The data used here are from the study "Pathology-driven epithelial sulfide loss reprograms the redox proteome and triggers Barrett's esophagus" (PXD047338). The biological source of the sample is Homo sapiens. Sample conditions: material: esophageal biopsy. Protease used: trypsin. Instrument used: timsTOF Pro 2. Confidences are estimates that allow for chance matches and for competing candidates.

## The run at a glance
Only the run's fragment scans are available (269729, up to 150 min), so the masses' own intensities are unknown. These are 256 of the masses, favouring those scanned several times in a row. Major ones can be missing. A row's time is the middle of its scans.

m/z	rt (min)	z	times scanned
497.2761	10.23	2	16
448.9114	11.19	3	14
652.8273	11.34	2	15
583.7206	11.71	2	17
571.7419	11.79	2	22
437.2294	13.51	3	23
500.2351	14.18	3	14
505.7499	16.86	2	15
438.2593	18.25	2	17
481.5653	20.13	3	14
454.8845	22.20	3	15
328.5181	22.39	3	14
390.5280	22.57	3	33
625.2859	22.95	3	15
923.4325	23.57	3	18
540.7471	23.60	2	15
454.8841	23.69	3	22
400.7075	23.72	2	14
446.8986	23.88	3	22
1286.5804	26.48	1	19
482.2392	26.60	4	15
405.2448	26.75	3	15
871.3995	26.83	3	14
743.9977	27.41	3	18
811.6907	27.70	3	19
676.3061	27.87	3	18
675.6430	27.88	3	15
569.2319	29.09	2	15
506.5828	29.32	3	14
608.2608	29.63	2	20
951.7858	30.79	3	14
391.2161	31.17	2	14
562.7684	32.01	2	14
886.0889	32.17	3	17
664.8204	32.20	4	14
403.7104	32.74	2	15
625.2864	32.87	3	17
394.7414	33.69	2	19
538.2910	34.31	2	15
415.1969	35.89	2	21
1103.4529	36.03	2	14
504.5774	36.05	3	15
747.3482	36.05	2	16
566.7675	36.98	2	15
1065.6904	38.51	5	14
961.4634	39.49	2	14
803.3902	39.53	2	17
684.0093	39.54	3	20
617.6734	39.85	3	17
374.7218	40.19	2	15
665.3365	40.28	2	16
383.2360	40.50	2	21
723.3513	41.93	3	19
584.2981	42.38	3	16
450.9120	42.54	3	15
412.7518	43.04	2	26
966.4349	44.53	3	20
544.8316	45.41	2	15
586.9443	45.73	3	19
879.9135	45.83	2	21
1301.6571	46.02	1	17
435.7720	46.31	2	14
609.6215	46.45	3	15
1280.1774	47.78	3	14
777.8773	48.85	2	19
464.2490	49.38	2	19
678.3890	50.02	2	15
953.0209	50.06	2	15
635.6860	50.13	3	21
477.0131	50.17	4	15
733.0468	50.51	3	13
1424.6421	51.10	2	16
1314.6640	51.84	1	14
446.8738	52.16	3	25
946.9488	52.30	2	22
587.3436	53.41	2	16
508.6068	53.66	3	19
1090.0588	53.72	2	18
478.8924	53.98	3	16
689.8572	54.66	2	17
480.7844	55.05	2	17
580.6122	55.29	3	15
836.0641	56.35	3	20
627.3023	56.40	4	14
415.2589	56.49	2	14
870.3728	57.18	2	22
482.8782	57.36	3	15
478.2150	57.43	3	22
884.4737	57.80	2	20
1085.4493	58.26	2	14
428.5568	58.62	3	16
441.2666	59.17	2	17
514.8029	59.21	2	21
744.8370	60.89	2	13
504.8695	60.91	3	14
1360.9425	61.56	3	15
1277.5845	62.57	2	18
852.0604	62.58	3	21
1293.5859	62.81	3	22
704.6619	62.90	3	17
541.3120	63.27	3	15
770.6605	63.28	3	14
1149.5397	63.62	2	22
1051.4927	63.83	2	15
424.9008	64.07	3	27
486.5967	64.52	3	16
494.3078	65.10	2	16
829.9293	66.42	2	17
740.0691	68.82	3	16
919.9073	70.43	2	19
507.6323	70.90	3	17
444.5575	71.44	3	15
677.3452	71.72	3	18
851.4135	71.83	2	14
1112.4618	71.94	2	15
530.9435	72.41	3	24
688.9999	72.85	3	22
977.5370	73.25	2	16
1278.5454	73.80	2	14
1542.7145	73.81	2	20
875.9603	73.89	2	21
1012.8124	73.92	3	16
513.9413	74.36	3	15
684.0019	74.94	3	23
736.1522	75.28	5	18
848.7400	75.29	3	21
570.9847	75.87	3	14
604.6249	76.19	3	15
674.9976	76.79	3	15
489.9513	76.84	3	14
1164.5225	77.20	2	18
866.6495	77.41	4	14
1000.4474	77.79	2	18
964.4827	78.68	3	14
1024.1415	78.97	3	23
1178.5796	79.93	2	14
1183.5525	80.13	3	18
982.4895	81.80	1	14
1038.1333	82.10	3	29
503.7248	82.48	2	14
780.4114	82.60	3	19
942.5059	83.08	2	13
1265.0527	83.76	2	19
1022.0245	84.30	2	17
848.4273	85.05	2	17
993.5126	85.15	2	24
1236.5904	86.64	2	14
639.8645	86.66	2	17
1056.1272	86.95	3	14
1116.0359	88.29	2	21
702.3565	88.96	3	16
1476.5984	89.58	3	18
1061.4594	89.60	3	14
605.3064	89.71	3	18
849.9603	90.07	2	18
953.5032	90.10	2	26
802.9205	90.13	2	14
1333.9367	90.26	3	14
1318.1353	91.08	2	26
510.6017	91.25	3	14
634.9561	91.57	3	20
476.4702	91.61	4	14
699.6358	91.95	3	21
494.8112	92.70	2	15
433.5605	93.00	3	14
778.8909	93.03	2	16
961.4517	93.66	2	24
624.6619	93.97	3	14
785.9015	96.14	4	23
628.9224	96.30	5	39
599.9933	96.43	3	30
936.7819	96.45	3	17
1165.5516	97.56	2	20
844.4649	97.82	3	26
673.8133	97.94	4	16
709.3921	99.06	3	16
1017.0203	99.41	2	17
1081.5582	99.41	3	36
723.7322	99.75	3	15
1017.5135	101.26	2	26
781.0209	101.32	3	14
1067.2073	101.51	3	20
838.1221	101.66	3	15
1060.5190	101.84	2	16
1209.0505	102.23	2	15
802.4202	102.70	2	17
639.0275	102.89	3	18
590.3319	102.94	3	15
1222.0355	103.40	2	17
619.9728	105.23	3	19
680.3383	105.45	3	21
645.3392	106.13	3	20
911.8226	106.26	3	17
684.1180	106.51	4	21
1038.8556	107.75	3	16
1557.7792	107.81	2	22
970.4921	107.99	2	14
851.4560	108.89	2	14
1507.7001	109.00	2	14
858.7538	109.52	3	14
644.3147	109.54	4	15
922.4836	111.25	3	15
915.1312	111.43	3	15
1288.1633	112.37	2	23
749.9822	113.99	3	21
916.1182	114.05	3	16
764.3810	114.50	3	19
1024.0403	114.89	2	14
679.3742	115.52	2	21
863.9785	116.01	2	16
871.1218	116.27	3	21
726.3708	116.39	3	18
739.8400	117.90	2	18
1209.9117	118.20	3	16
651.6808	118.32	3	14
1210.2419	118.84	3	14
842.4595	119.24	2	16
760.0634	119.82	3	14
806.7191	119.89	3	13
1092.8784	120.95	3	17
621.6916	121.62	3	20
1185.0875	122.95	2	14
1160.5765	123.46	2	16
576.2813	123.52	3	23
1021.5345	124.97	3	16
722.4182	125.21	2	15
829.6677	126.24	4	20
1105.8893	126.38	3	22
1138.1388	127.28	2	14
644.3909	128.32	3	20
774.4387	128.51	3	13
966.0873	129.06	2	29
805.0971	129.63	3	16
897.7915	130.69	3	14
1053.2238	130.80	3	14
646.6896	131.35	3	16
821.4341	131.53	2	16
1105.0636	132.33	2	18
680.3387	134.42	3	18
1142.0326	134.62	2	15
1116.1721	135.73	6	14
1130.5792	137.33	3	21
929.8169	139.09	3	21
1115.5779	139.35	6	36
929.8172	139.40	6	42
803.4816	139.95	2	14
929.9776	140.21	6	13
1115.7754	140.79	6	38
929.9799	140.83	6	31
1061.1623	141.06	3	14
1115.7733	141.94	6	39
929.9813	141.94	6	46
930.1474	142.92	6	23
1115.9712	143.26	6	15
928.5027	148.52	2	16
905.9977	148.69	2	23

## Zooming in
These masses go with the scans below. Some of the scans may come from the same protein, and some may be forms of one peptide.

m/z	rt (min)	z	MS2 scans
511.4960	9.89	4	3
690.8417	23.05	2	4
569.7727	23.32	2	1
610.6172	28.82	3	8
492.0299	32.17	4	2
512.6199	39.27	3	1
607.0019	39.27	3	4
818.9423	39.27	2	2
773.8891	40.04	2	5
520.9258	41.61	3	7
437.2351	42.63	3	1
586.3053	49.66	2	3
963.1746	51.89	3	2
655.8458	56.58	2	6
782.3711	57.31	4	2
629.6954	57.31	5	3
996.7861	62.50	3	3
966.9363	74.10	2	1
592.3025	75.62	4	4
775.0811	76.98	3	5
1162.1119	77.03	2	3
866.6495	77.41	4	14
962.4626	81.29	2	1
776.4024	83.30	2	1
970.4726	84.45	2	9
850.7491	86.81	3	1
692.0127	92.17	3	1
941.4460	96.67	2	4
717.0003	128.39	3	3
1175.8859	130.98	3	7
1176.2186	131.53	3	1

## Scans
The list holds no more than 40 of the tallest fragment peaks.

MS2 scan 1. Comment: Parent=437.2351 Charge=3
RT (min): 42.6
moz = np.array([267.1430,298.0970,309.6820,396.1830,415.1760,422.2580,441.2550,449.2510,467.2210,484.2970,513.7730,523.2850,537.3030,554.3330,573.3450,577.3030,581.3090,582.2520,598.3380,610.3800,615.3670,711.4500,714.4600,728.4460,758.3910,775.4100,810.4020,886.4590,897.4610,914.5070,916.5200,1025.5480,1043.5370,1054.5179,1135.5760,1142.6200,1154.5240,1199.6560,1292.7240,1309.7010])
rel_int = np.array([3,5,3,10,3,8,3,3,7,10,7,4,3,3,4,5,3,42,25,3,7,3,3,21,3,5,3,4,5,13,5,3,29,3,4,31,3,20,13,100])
Peptide: unassigned

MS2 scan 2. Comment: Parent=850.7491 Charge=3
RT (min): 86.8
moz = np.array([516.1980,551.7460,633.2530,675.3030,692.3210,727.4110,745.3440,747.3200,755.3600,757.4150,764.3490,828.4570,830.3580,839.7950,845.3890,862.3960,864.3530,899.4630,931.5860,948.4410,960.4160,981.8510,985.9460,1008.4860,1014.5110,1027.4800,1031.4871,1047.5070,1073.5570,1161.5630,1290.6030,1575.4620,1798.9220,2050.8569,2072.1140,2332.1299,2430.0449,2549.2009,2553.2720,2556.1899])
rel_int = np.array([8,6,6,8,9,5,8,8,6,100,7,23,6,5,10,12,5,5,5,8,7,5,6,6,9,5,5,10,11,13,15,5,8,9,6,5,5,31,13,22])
Peptide: EFSSQLAGQVNVEM[Oxidation]DAAPGVDLTR
Match confidence: 90%
Marked peaks: 675.3030 [b6-17]; 692.3210 [b6]; 745.3440 [b7-18]; 757.4150 [y7]; 828.4570 [y8]; 948.4410 [b9]; 1014.5110 [y10]; 1047.5070 [b10]; 1161.5630 [b11]; 1290.6030 [y12]

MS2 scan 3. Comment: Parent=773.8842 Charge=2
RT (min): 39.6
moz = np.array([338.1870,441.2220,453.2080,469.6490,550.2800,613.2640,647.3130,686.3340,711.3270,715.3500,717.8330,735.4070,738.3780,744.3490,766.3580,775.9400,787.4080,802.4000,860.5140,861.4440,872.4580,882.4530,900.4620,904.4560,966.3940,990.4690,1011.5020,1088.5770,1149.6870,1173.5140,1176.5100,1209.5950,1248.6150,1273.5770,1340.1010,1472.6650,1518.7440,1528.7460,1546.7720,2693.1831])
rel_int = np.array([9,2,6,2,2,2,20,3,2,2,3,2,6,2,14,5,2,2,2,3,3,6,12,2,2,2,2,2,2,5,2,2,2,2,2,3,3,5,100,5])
Peptide: LGEKEETIPPDYR
Match confidence: 90%
Marked peaks: 453.2080 [y3]; 647.3130 [y5]; 686.3340 [b6]; 861.4440 [y7]; 882.4530 [b8-18]; 900.4620 [b8]; 1209.5950 [b11]; 1546.7720 [p]

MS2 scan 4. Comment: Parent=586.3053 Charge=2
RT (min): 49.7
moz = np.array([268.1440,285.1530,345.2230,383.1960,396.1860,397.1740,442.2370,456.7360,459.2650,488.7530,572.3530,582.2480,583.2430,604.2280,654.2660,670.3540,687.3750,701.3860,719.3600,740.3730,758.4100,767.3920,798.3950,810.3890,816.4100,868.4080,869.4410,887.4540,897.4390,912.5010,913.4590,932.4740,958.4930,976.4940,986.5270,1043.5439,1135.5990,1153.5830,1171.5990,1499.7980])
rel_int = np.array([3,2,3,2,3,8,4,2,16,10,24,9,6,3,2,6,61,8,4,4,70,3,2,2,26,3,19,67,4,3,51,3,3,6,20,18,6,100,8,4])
Peptide: QGVEADINGLR
Match confidence: 99%
Marked peaks: 285.1530 [b3]; 345.2230 [y3]; 396.1860 [b4-18]; 397.1740 [b4-17]; 442.2370 [y4-17]; 459.2650 [y4]; 572.3530 [y5]; 582.2480 [b6-18]; 670.3540 [y6-17]; 687.3750 [y6]; 758.4100 [y7]; 869.4410 [y8-18]; 887.4540 [y8]; 986.5270 [y9]; 1043.5439 [y10]; 1171.5990 [p]

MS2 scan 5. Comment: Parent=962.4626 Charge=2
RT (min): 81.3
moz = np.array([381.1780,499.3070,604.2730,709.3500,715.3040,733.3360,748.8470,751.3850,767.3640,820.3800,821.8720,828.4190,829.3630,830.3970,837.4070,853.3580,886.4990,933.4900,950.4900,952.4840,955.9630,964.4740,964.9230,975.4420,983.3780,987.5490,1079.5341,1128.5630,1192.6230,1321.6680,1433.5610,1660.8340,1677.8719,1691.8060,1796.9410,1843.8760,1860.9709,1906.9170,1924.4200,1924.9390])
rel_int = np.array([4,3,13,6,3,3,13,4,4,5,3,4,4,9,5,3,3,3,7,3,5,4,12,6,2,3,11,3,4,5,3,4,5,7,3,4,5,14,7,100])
Peptide: TMQELEIELQSQLSM[Oxidation]K
Match confidence: 90%
Marked peaks: 381.1780 [y3]; 709.3500 [y6]; 820.3800 [y7-17]; 837.4070 [y7]; 886.4990 [y8-64]; 950.4900 [y8]; 1079.5341 [y9]; 1192.6230 [y10]; 1321.6680 [y11]

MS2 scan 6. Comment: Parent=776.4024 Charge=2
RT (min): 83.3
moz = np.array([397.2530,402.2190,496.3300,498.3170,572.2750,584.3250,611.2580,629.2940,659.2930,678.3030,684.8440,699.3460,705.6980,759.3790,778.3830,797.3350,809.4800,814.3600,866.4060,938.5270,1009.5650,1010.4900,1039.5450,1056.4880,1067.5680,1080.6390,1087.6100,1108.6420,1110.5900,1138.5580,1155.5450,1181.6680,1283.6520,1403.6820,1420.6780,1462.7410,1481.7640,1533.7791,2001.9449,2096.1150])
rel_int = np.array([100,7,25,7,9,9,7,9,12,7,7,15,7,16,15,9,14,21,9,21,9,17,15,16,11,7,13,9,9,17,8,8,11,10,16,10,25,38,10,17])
Peptide: ALEEANADLEVKIH
Match confidence: 45%
Marked peaks: 397.2530 [y3]; 496.3300 [y4]; 611.2580 [b6-17]; 797.3350 [b8-17]; 814.3600 [b8]; 1056.4880 [b10]; 1155.5450 [b11]; 1283.6520 [b12]; 1462.7410 [y13-18]

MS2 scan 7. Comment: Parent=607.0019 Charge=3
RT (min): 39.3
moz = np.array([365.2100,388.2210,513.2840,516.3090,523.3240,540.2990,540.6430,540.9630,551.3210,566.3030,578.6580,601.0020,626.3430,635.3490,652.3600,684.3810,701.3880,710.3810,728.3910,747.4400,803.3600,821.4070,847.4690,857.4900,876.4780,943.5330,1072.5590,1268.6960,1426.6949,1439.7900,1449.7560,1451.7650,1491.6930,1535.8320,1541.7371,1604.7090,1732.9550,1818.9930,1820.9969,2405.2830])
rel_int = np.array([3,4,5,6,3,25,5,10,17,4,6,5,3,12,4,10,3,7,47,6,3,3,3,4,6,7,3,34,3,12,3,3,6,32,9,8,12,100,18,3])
Peptide: SLT[Dehydrated]PAVPVESKPDKPSGK
Match confidence: 25%
Other possibilities: S[Dehydrated]LTPAVPVESKPDKPSGK (15%)
Same sequence; the site is what is uncertain.
Marked peaks (best match): 388.2210 [y4]; 516.3090 [y5]; 523.3240 [a6]; 540.2990 [y16^3]; 551.3210 [b6]; 601.0020 [p-18^3]; 626.3430 [y12-17^2]; 652.3600 [b13^2]; 684.3810 [y13^2]; 710.3810 [y7-18]; 728.3910 [y7]; 747.4400 [b8]; 857.4900 [y17-18^2]; 876.4780 [b9]; 943.5330 [y9]; 1072.5590 [y10]; 1268.6960 [y12]; 1535.8320 [y15]; 1818.9930 [p]

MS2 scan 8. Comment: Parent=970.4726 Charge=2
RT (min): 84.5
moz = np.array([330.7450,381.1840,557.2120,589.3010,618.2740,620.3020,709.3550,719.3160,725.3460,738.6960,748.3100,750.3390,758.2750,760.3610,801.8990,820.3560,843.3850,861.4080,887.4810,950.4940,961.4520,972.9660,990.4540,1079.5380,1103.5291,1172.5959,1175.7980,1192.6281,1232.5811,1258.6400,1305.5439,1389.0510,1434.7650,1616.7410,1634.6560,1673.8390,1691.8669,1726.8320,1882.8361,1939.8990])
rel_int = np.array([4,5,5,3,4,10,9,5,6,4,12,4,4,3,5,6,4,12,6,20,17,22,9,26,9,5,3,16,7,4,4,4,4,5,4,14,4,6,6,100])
Compared with scan 5, the neutral mass is about 16.02 Da heavier. Recurring here: scan 5's y3, y6, y8, y9 and y10.
Peptide: TM[Oxidation]QELEIELQSQLSM[Oxidation]K
Match confidence: 99%
Marked peaks: 381.1840 [y3]; 709.3550 [y6]; 748.3100 [b6]; 843.3850 [b7-18]; 861.4080 [b7]; 950.4940 [y8]; 961.4520 [p-18^2]; 990.4540 [b8]; 1079.5380 [y9]; 1103.5291 [b9]; 1192.6281 [y10]; 1434.7650 [y12]; 1673.8390 [y14-18]; 1691.8669 [y14]

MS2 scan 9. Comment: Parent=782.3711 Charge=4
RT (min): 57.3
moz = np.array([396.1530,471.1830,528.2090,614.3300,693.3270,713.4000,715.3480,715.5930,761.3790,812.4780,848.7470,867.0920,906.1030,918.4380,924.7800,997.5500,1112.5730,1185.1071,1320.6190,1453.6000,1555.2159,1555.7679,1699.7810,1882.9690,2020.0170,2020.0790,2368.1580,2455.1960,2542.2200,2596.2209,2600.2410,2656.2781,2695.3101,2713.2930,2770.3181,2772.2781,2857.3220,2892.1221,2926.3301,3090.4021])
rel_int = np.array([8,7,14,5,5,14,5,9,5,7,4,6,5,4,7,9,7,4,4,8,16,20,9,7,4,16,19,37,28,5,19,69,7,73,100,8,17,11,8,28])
Peptide: EAS[Dehydrated]SGGGGSSSNFHINVEESVDGQVVSSHKR
Match confidence: 20%
Other possibilities: EASS[Dehydrated]GGGGSSSNFHINVEESVDGQVVSSHKR (20%); E[Dehydrated]ASSGGGGSSSNFHINVEESVDGQVVSSHKR (20%); EASSGGGGS[Dehydrated]SSNFHINVEESVDGQVVSSHKR (5%)
Same sequence; the site is what is uncertain.
Marked peaks (best match): 396.1530 [b5-18]; 471.1830 [b6]; 528.2090 [b7]; 614.3300 [y5]; 713.4000 [y6]; 812.4780 [y7]; 867.0920 [y24^3]; 997.5500 [y9]; 1112.5730 [y10]; 1453.6000 [b16-18]; 1882.9690 [y17]; 2020.0170 [y18]; 2368.1580 [y21]; 2455.1960 [y22]; 2542.2200 [y23]; 2656.2781 [y25]; 2695.3101 [y26-18]; 2713.2930 [y26]; 2770.3181 [y27]; 2857.3220 [y28]; 2926.3301 [y29]

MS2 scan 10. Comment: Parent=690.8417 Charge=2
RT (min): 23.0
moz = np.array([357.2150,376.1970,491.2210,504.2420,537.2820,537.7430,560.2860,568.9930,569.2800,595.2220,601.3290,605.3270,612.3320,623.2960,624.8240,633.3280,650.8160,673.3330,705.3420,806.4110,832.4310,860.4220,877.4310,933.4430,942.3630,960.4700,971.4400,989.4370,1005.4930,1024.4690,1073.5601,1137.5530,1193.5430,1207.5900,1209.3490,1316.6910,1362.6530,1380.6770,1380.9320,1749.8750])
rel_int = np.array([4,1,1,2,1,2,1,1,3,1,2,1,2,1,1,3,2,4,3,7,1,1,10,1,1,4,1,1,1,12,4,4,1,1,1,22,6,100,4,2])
Peptide: DKIM[Oxidation]ATTIDNSR
Match confidence: 99%
Marked peaks: 357.2150 [b3]; 376.1970 [y3]; 491.2210 [y4]; 504.2420 [b4]; 537.2820 [y10-64^2]; 560.2860 [y10-18^2]; 569.2800 [y10^2]; 601.3290 [y11-64^2]; 612.3320 [b6-64]; 624.8240 [y11-17^2]; 633.3280 [y11^2]; 705.3420 [y6]; 806.4110 [y7]; 860.4220 [y8-17]; 877.4310 [y8]; 960.4700 [y9-64]; 1005.4930 [b9]; 1024.4690 [y9]; 1073.5601 [y10-64]; 1137.5530 [y10]; 1380.6770 [p]

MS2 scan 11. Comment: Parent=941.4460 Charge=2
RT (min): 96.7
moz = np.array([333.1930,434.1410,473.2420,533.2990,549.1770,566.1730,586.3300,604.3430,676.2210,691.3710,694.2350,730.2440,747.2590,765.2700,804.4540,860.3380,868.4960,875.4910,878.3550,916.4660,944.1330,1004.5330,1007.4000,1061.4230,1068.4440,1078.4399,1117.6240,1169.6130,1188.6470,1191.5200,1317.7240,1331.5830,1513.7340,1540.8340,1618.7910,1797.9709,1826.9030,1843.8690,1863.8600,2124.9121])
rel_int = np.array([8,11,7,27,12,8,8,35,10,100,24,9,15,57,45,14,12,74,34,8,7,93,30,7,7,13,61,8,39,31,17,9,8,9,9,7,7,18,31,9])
Peptide: DTM[Oxidation]SDQALEALSASLGTR
Match confidence: 99%
Marked peaks: 333.1930 [y3]; 533.2990 [y5]; 566.1730 [b5]; 586.3300 [y6-18]; 604.3430 [y6]; 676.2210 [b6-18]; 691.3710 [y7]; 694.2350 [b6]; 747.2590 [b7-18]; 765.2700 [b7]; 804.4540 [y8]; 860.3380 [b8-18]; 875.4910 [y9]; 878.3550 [b8]; 1004.5330 [y10]; 1007.4000 [b9]; 1061.4230 [b10-17]; 1078.4399 [b10]; 1117.6240 [y11]; 1188.6470 [y12]; 1191.5200 [b11]; 1331.5830 [b13-18]

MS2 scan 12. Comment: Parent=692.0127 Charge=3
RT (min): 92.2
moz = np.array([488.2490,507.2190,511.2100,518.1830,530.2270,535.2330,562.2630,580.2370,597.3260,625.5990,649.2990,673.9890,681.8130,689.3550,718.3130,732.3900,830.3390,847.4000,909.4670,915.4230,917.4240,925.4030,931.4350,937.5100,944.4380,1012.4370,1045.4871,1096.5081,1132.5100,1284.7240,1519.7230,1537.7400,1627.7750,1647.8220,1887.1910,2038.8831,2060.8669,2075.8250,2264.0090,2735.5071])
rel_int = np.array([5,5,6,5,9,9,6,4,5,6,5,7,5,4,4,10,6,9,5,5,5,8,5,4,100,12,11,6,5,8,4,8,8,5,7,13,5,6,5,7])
Peptide: unidentified

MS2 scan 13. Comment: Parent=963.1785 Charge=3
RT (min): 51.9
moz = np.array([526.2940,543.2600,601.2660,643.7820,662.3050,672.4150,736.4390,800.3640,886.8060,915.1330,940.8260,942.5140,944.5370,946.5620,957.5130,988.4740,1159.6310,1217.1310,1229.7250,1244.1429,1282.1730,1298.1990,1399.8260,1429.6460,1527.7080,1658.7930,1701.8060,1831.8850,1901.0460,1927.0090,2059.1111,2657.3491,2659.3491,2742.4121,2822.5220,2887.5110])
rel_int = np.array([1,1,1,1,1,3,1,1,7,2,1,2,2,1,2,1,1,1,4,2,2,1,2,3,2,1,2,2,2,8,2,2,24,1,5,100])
Peptide: TKPQDM[Oxidation]ISAGGESVAGITAISGKPGDKKK
Match confidence: 90%
Marked peaks: 543.2600 [b11-17^2]; 672.4150 [y6]; 944.5370 [y9]; 957.5130 [p-17^3]; 988.4740 [b9]; 1159.6310 [y24^2]; 1217.1310 [y25^2]; 1229.7250 [y12]; 1399.8260 [y14]; 1527.7080 [b16-18]; 1658.7930 [b17]; 2887.5110 [p]

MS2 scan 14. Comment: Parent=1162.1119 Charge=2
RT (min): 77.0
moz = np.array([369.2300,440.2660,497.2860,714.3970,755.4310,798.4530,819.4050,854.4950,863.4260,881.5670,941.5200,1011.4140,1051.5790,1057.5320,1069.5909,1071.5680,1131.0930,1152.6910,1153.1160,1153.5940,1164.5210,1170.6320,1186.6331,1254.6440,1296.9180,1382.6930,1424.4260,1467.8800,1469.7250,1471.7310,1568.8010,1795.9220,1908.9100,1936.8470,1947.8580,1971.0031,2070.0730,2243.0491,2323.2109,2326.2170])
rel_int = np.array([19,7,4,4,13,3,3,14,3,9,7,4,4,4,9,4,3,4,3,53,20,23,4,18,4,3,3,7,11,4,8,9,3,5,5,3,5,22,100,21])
Peptide: LAAAISEVVSQTPASTTQAGAPPR
Match confidence: 90%
Marked peaks: 369.2300 [y3]; 440.2660 [y4]; 497.2860 [y5]; 755.4310 [b8]; 854.4950 [b9]; 941.5200 [b10]; 1051.5790 [b11-18]; 1069.5909 [b11]; 1153.1160 [p-18^2]; 1153.5940 [y12]; 1170.6320 [b12]; 1254.6440 [y13]; 1382.6930 [y14]; 1469.7250 [y15]; 1568.8010 [y16]; 2323.2109 [p]

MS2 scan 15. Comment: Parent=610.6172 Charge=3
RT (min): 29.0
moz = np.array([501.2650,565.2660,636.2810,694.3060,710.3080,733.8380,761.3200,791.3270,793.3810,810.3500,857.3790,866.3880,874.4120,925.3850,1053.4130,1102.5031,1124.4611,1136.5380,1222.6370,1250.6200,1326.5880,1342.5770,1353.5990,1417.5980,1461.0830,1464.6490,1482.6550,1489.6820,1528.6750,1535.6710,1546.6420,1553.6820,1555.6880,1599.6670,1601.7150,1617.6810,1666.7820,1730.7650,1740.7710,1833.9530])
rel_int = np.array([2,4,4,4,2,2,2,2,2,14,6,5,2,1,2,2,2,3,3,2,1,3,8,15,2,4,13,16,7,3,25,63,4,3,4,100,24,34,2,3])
Peptide: VLSEMREQYEAM[Oxidation]AEK
Match confidence: 60%
Other possibilities: VLAEM[Oxidation]REQYEAM[Oxidation]AEK (15%)
More than one peptide fits the precursor and some of the fragments.
Marked peaks (best match): 501.2650 [y5-64]; 565.2660 [y5]; 694.3060 [y6]; 857.3790 [y7]; 1136.5380 [b9]; 1553.6820 [y13-64]; 1599.6670 [y13-18]; 1617.6810 [y13]; 1730.7650 [y14]

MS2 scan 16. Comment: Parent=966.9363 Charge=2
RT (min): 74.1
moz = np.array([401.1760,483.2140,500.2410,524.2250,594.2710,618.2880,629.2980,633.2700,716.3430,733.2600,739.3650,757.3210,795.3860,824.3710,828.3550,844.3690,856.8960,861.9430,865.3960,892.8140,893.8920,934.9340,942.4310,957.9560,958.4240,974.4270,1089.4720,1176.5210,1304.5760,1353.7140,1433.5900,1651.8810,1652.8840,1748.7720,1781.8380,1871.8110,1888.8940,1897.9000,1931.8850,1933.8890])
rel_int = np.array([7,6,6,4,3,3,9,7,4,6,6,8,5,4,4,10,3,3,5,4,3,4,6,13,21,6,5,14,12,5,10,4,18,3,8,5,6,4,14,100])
Peptide: NATNVEQSFM[Oxidation]TM[Dioxidation]AAEIK
Match confidence: 35%
Marked peaks: 401.1760 [b4]; 483.2140 [b5-17]; 500.2410 [b5]; 795.3860 [y7]; 844.3690 [b8]; 865.3960 [y15-18^2]; 934.9340 [p-64^2]; 942.4310 [y8]; 958.4240 [p-17^2]; 974.4270 [b9-17]; 1089.4720 [y9]; 1176.5210 [y10]; 1304.5760 [y11]

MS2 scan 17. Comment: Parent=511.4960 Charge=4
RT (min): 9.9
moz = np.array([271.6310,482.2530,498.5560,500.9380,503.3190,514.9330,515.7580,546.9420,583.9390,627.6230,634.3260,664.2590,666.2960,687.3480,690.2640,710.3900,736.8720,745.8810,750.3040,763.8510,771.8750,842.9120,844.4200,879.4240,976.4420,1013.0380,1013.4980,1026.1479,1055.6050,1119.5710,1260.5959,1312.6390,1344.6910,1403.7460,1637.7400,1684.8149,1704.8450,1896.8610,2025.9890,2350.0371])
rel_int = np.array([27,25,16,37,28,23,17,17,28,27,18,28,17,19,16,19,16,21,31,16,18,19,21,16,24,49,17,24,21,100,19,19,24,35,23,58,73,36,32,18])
Peptide: QPDPDENKPM[Oxidation]EDKVKEK
Match confidence: 90%
Marked peaks: 503.3190 [y4]; 664.2590 [b6-18]; 736.8720 [y12-18^2]; 745.8810 [y12^2]; 842.9120 [y14-18^2]; 1119.5710 [y9]; 1344.6910 [y11-17]; 1684.8149 [y14-18]; 1896.8610 [b16]

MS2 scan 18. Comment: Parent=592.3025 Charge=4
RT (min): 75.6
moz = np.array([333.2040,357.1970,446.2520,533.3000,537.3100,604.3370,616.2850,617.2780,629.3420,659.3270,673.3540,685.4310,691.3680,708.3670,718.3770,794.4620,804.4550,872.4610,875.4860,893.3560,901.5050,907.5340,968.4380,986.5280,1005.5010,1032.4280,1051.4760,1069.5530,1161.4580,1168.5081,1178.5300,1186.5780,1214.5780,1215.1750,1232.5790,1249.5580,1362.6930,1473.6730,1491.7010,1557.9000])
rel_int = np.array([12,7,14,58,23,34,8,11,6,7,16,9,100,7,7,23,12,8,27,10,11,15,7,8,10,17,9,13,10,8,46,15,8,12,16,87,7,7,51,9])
Against scan 11, this peptide measures about 484.30 Da heavier. Shared peaks include scan 11's y5, y6, y7, y8 and y9. Moved by the same mass: scan 11's b6 to 1178.5300 (b10 here), b7 to 1249.5580 (b11 here), b9 to 1491.7010 (b13 here).
Peptide: KVEKDTM[Oxidation]SDQALEALSASLGTR
Match confidence: 90%
Marked peaks: 533.3000 [y5]; 604.3370 [y6]; 616.2850 [b11-18^2]; 673.3540 [y7-18]; 691.3680 [y7]; 804.4550 [y8]; 875.4860 [y9]; 986.5280 [y10-18]; 1005.5010 [y19^2]; 1178.5300 [b10]; 1249.5580 [b11]; 1473.6730 [b13-18]; 1491.7010 [b13]

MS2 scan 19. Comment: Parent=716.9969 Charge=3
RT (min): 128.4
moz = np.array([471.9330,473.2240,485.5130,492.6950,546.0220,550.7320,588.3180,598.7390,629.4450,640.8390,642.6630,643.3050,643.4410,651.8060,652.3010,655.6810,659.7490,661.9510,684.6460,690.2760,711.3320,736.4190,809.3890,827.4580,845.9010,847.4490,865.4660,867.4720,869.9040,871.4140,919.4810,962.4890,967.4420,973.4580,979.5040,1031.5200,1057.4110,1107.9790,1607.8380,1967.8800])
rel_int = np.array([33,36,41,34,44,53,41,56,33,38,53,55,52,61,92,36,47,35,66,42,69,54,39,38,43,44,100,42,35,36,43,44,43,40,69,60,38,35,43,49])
Peptide: TDLEM[Oxidation]QIEGLNEELAYLK and an aluminium ion in place of three protons (+23.958 Da), position not fixed by the fragments
Match confidence: 40%
Marked peaks: 643.3050 [y11-17^2]; 651.8060 [y11^2]; 711.3320 [p-17^3]; 736.4190 [y6]; 845.9010 [y14^2]; 847.4490 [y7-18]; 865.4660 [y7]; 962.4890 [y8-17]; 979.5040 [y8]; 1057.4110 [b9]

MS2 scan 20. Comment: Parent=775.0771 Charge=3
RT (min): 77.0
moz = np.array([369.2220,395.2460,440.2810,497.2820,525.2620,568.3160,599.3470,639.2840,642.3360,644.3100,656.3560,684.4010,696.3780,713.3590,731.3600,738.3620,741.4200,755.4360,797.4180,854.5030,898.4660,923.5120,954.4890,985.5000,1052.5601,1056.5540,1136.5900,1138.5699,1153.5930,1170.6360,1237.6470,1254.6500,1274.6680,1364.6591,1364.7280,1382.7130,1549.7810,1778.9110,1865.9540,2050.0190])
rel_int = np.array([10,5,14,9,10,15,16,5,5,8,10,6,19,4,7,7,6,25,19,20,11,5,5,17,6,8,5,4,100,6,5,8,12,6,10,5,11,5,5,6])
Same neutral mass as scan 14, at another charge and at about the same time. Shared peaks include that scan's b8, b9, b12, y3, y5, y12, y13 and y14.
Peptide: LAAAISEVVSQTPASTTQAGAPPR
Match confidence: 99%
Marked peaks: 369.2220 [y3]; 440.2810 [b5]; 497.2820 [y5]; 568.3160 [y6]; 656.3560 [b7]; 696.3780 [y7]; 755.4360 [b8]; 797.4180 [y8]; 854.5030 [b9]; 898.4660 [y9]; 923.5120 [b10-18]; 985.5000 [y10]; 1052.5601 [b11-17]; 1056.5540 [y11]; 1136.5900 [y12-17]; 1153.5930 [y12]; 1170.6360 [b12]; 1254.6500 [y13]; 1382.7130 [y14]; 1778.9110 [y18-18]; 1865.9540 [b20-18]; 2050.0190 [y21-18]

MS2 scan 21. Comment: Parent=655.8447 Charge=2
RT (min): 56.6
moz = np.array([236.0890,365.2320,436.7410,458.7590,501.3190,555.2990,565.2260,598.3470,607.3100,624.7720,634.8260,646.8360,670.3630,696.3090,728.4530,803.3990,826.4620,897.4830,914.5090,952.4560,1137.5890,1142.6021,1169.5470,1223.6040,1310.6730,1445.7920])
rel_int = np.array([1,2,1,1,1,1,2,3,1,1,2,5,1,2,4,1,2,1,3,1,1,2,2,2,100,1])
Peptide: [Gln->pyro-Glu]-QGVEADINGLRR
Match confidence: 90%
Marked peaks: 501.3190 [y4]; 565.2260 [b6-18]; 598.3470 [y5-17]; 646.8360 [p-18^2]; 696.3090 [b7]; 728.4530 [y6]; 826.4620 [y7-17]; 897.4830 [y8-17]; 914.5090 [y8]; 1310.6730 [p]

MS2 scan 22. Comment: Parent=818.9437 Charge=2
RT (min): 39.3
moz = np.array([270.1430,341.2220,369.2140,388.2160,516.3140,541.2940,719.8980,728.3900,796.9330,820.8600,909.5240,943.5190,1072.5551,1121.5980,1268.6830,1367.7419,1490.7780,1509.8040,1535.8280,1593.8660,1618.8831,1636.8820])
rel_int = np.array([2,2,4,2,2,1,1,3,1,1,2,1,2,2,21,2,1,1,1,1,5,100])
Peptide: TPAVPVESKPDKPSGK
Match confidence: 99%
Marked peaks: 270.1430 [b3]; 369.2140 [b4]; 388.2160 [y4]; 516.3140 [y5]; 541.2940 [int PVESK]; 719.8980 [y14^2]; 728.3900 [y7]; 943.5190 [y9]; 1072.5551 [y10]; 1121.5980 [b11]; 1268.6830 [y12]; 1367.7419 [y13]; 1490.7780 [b15]; 1535.8280 [y15]; 1636.8820 [p]

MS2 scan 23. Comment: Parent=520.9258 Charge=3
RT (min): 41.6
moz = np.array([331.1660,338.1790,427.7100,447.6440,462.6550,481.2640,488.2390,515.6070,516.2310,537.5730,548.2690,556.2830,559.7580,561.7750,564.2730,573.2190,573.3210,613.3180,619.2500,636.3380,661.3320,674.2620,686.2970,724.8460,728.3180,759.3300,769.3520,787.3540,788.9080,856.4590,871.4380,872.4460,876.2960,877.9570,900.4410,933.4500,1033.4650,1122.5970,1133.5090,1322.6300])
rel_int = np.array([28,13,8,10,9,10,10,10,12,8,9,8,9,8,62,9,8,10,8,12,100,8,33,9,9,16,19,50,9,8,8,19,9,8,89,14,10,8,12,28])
Peptide: LGERDDTIPPEYR
Match confidence: 90%
Marked peaks: 331.1660 [y5^2]; 338.1790 [y2]; 564.2730 [y4]; 661.3320 [y5]; 686.2970 [b6]; 769.3520 [b7-18]; 787.3540 [b7]; 872.4460 [a8]; 900.4410 [b8]

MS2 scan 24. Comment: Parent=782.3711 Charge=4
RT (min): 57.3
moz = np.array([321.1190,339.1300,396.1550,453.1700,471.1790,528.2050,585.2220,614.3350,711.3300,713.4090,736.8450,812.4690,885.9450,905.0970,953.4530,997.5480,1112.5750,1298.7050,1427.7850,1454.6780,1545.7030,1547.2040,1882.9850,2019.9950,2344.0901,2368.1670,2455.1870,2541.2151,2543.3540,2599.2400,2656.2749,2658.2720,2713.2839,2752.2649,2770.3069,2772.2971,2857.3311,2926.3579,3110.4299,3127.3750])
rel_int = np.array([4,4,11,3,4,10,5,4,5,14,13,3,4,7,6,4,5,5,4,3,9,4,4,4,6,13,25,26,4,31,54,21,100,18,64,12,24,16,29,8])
Peptide: EAS[Dehydrated]SGGGGSSSNFHINVEESVDGQVVSSHKR
Match confidence: 30%
Other possibilities: EASS[Dehydrated]GGGGSSSNFHINVEESVDGQVVSSHKR (30%); E[Dehydrated]ASSGGGGSSSNFHINVEESVDGQVVSSHKR (25%)
Same sequence; the site is what is uncertain.
Marked peaks (best match): 339.1300 [b4-18]; 396.1550 [b5-18]; 453.1700 [b6-18]; 471.1790 [b6]; 528.2050 [b7]; 585.2220 [b8]; 614.3350 [y5]; 713.4090 [y6]; 812.4690 [y7]; 905.0970 [y26^3]; 997.5480 [y9]; 1112.5750 [y10]; 1454.6780 [y29-18^2]; 2019.9950 [y18]; 2368.1670 [y21]; 2455.1870 [y22]; 2599.2400 [y24]; 2656.2749 [y25]; 2713.2839 [y26]; 2752.2649 [y27-18]; 2770.3069 [y27]; 2857.3311 [y28]; 2926.3579 [y29]

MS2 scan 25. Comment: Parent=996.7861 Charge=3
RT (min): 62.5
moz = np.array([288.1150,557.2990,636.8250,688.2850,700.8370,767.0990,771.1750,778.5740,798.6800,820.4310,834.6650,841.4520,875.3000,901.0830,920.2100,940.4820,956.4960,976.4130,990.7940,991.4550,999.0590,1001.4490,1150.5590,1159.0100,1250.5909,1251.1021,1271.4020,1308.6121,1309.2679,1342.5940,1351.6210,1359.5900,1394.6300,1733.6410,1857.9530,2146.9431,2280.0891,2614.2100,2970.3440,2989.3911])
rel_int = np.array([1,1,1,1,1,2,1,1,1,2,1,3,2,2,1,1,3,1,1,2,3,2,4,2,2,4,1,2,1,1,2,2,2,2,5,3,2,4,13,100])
Peptide: EASSGGGGSSSNFHINVEESVDGQVVSSHK
Match confidence: 90%
Marked peaks: 288.1150 [b3]; 557.2990 [y5]; 688.2850 [b15^2]; 700.8370 [y13^2]; 841.4520 [y8]; 901.0830 [y27^3]; 956.4960 [y9]; 990.7940 [p-18^3]; 1250.5909 [y24^2]; 1251.1021 [y24^2+i]; 1342.5940 [y27-17^2]; 1394.6300 [y28^2]; 2614.2100 [y26]

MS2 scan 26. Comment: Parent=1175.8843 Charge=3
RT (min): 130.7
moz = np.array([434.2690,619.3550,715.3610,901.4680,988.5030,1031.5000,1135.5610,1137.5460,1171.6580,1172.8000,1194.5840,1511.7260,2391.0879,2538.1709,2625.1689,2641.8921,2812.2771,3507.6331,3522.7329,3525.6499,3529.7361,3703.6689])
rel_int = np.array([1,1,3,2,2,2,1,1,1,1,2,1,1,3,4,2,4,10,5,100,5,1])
Peptide: ESKEQLPPM[Oxidation]SEDFLLDALSEDFSGPQNASSLK
Match confidence: 60%
Marked peaks: 434.2690 [y4]; 715.3610 [b6]; 901.4680 [y9]; 988.5030 [y10]; 1135.5610 [y11]; 2391.0879 [b21]; 2538.1709 [b22]; 2625.1689 [b23]; 3525.6499 [p]

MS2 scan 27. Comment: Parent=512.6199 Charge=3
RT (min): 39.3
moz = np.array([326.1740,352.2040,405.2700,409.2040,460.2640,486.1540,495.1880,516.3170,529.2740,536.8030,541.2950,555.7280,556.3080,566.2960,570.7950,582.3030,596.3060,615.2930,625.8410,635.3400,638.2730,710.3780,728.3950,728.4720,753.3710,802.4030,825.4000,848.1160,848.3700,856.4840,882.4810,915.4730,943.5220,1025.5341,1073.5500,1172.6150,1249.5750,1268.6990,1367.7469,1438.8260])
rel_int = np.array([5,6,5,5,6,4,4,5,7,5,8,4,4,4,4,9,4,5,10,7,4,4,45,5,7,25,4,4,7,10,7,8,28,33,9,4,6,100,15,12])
Against scan 22, this peptide measures about 101.03 Da lighter. Recurring here: scan 22's y5, y7, y9, y12 and y13.
Peptide: PAVPVESKPDKPSGK
Match confidence: 85%
Marked peaks: 326.1740 [int PVE]; 516.3170 [y5]; 541.2950 [int PVESK]; 566.2960 [b11-17^2]; 625.8410 [y12-18^2]; 710.3780 [y7-18]; 728.3950 [y7]; 856.4840 [y8]; 943.5220 [y9]; 1268.6990 [y12]; 1367.7469 [y13]

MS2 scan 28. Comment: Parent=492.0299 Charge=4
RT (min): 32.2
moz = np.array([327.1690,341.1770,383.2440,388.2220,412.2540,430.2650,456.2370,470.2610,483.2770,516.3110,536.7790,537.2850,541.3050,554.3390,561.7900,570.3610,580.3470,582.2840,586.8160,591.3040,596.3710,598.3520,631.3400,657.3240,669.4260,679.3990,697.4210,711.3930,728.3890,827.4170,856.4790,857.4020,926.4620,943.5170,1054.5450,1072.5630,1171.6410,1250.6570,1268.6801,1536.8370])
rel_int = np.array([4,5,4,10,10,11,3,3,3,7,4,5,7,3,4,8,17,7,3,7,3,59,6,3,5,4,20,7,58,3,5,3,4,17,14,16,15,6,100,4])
Relative to scan 22, this peptide measures about 328.22 Da heavier. The peaks in common include scan 22's y4, y5, y7, y9, y10 and y12. Moved by the same mass: scan 22's b3 to 598.3520 (b6 here), b4 to 697.4210 (b7 here).
Peptide: KSLTPAVPVESKPDKPSGK
Match confidence: 99%
Marked peaks: 388.2220 [y4]; 412.2540 [b4-18]; 430.2650 [b4]; 516.3110 [y5]; 536.7790 [y10^2]; 570.3610 [a6]; 580.3470 [b6-18]; 582.2840 [int PDKPSG]; 598.3520 [b6]; 631.3400 [y6]; 669.4260 [a7]; 697.4210 [b7]; 711.3930 [y14-17^2]; 728.3890 [y7]; 856.4790 [y8]; 943.5170 [y9]; 1054.5450 [y10-18]; 1072.5630 [y10]; 1171.6410 [y11]; 1250.6570 [y12-18]; 1268.6801 [y12]

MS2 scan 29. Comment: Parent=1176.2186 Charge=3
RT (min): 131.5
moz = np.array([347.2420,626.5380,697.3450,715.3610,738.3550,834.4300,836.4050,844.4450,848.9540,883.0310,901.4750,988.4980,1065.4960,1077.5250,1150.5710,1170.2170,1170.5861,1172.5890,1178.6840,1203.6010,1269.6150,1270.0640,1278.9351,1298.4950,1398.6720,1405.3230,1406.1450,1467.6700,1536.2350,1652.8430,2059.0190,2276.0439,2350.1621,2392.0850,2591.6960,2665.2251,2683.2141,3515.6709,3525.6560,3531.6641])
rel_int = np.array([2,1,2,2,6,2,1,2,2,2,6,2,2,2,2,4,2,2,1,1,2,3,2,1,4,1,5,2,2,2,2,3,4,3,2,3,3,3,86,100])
Peptide: ESKEQLPPM[Oxidation]SEDFLLDALSEDFSGPQNASSLK via the M+1 peak
Match confidence: 60%
Marked peaks: 697.3450 [b6-18]; 715.3610 [b6]; 844.4450 [y8]; 901.4750 [y9]; 988.4980 [y10]; 1065.4960 [b19-17^2]; 1170.2170 [p-17^3]; 1406.1450 [y26^2]; 2276.0439 [b20]

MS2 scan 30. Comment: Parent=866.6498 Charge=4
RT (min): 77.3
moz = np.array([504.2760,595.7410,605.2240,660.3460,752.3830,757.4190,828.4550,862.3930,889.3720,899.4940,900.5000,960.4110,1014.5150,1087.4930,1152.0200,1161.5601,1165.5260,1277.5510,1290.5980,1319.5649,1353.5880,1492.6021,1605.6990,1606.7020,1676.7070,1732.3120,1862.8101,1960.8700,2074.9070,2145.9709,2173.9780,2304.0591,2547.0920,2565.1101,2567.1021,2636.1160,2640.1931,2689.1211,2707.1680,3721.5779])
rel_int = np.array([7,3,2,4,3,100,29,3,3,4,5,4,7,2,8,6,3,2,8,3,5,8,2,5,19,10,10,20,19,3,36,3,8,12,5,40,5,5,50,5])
Against scan 2, this peptide measures about 913.34 Da heavier. The peaks in common include scan 2's y7, y8, y10 and y12. Shifted by that mass: that scan's b6 to 1605.6990 (b13 here), b10 to 1960.8700 (b17 here), b11 to 2074.9070 (b18 here).
Peptide: NHEEEM[Oxidation]KEFSSQLAGQVNVEM[Oxidation]DAAPGVDLTR
Match confidence: 90%
Marked peaks: 504.2760 [y4]; 595.7410 [b9^2]; 757.4190 [y7]; 828.4550 [y8]; 862.3930 [p-17^4]; 899.4940 [y9]; 1014.5150 [y10]; 1087.4930 [b19^2]; 1152.0200 [b20^2]; 1161.5601 [y11]; 1290.5980 [y12]; 1492.6021 [b12]; 1605.6990 [b13]; 1606.7020 [b13+i]; 1676.7070 [b14]; 1960.8700 [b17]; 2074.9070 [b18]; 2145.9709 [a19]; 2173.9780 [b19]; 2547.0920 [b22-18]; 2565.1101 [b22]; 2636.1160 [b23]; 2689.1211 [b24-18]; 2707.1680 [b24]

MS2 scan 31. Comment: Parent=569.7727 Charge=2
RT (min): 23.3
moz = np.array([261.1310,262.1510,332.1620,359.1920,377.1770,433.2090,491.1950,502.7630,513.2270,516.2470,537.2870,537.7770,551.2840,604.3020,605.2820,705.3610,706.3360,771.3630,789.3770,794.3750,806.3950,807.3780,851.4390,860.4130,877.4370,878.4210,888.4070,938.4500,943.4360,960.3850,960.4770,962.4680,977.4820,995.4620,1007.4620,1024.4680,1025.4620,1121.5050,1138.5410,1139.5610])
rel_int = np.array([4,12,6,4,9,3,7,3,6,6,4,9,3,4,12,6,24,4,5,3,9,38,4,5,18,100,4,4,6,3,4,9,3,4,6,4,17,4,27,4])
Peptide: IM[Oxidation]ATTIDN[Deamidated]SR
Match confidence: 99%
Marked peaks: 261.1310 [b2]; 262.1510 [y2]; 332.1620 [b3]; 377.1770 [y3]; 433.2090 [b4]; 513.2270 [y9^2]; 516.2470 [b5-18]; 537.7770 [p-64^2]; 605.2820 [y5]; 706.3360 [y6]; 789.3770 [y7-18]; 807.3780 [y7]; 860.4130 [y8-18]; 878.4210 [y8]; 1007.4620 [y9-18]; 1025.4620 [y9]; 1138.5410 [p]

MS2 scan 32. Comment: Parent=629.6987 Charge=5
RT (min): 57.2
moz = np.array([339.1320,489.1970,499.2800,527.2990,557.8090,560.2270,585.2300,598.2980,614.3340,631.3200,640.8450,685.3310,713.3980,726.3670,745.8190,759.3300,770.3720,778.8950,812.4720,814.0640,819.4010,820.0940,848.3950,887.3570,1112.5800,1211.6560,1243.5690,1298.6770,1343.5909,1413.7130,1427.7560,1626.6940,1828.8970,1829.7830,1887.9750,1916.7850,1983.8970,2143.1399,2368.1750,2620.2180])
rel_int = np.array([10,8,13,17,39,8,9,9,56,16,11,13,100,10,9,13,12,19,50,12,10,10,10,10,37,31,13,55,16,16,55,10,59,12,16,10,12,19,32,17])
Peptide: EASSGGGGSSSNFHINVEESVDGQVVSSHKR
Match confidence: 90%
Marked peaks: 489.1970 [b6]; 499.2800 [y9^2]; 527.2990 [y4]; 585.2300 [b8-18]; 614.3340 [y5]; 640.8450 [y12-18^2]; 713.3980 [y6]; 770.3720 [y14-17^2]; 778.8950 [y14^2]; 812.4720 [y7]; 819.4010 [y15-18^2]; 1112.5800 [y10]; 1211.6560 [y11]; 1298.6770 [y12]; 1829.7830 [b19-17]; 1916.7850 [b20-17]; 2368.1750 [y21]

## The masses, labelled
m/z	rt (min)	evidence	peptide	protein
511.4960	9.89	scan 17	QPDPDENKPM[Oxidation]EDKVKEK	CAST
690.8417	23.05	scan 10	DKIM[Oxidation]ATTIDNSR	KRT15 (or a close relative), a contaminant
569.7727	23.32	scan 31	IM[Oxidation]ATTIDN[Deamidated]SR	KRT15 (or a close relative), a contaminant
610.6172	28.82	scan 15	VLSEMREQYEAM[Oxidation]AEK (uncertain)	-
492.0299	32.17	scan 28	KSLTPAVPVESKPDKPSGK	CAST
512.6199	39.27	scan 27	PAVPVESKPDKPSGK	CAST
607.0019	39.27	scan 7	SLT[Dehydrated]PAVPVESKPDKPSGK (only a guess)	CAST, if the peptide is right
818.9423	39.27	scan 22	TPAVPVESKPDKPSGK	CAST
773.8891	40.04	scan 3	LGEKEETIPPDYR	CAST
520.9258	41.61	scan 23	LGERDDTIPPEYR	CAST
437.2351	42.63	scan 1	unknown	-
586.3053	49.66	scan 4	QGVEADINGLR	KRT15 (or a close relative), a contaminant
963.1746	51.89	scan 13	TKPQDM[Oxidation]ISAGGESVAGITAISGKPGDKKK	CAST
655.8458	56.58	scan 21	[Gln->pyro-Glu]-QGVEADINGLRR	KRT15 (or a close relative), a contaminant
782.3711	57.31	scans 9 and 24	EAS[Dehydrated]SGGGGSSSNFHINVEESVDGQVVSSHKR (site uncertain)	KRT15 (or a close relative), a contaminant
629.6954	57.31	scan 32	EASSGGGGSSSNFHINVEESVDGQVVSSHKR	KRT15 (or a close relative), a contaminant
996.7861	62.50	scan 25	EASSGGGGSSSNFHINVEESVDGQVVSSHK	KRT15 (or a close relative), a contaminant
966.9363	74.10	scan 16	NATNVEQSFM[Oxidation]TM[Dioxidation]AAEIK (only a guess)	RAB1A, if the peptide is right
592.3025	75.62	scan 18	KVEKDTM[Oxidation]SDQALEALSASLGTR	CAST
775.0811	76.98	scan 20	LAAAISEVVSQTPASTTQAGAPPR	CAST
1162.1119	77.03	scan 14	LAAAISEVVSQTPASTTQAGAPPR	CAST
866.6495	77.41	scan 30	NHEEEM[Oxidation]KEFSSQLAGQVNVEM[Oxidation]DAAPGVDLTR	KRT15 (or a close relative), a contaminant
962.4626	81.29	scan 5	TMQELEIELQSQLSM[Oxidation]K	KRT15 (or a close relative), a contaminant
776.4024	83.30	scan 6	ALEEANADLEVKIH (only a guess)	KRT15 (or a close relative), a contaminant, if the peptide is right
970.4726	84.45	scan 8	TM[Oxidation]QELEIELQSQLSM[Oxidation]K	KRT15 (or a close relative), a contaminant
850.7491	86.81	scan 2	EFSSQLAGQVNVEM[Oxidation]DAAPGVDLTR	KRT15 (or a close relative), a contaminant
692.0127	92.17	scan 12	unknown	-
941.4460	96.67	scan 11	DTM[Oxidation]SDQALEALSASLGTR	CAST
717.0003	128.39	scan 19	TDLEM[Oxidation]QIEGLNEELAYLK + an aluminium ion in place of three protons (+23.958 Da) (site open) (only a guess)	KRT15 (or a close relative), a contaminant, if the peptide is right
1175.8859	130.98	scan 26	ESKEQLPPM[Oxidation]SEDFLLDALSEDFSGPQNASSLK (uncertain)	CAST, if the peptide is right
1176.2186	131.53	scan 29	ESKEQLPPM[Oxidation]SEDFLLDALSEDFSGPQNASSLK via the M+1 peak (uncertain)	CAST, if the peptide is right

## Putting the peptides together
- Scans 2, 4, 5, 8, 10, 21, 24, 25, 30, 31 and 32: 9 peptides of Keratin, type I cytoskeletal 15 (KRT15, P19012), a common contaminant. These scans cover residues 165-176, 203-214, 243-273, 328-343 and 424-454 of its 456 residues. 2 of the peptides could also come from a close relative. Scans 6, 9 and 19 may belong here too.
- Scans 3, 11, 13, 14, 17, 18, 20, 22, 23, 27 and 28: 10 peptides of Calpastatin (CAST, P20810). These scans cover residues 101-129, 132-150, 280-301, 470-482, 535-558, 582-598 and 607-619 of its 708 residues. Scans 7, 26 and 29 may belong here too.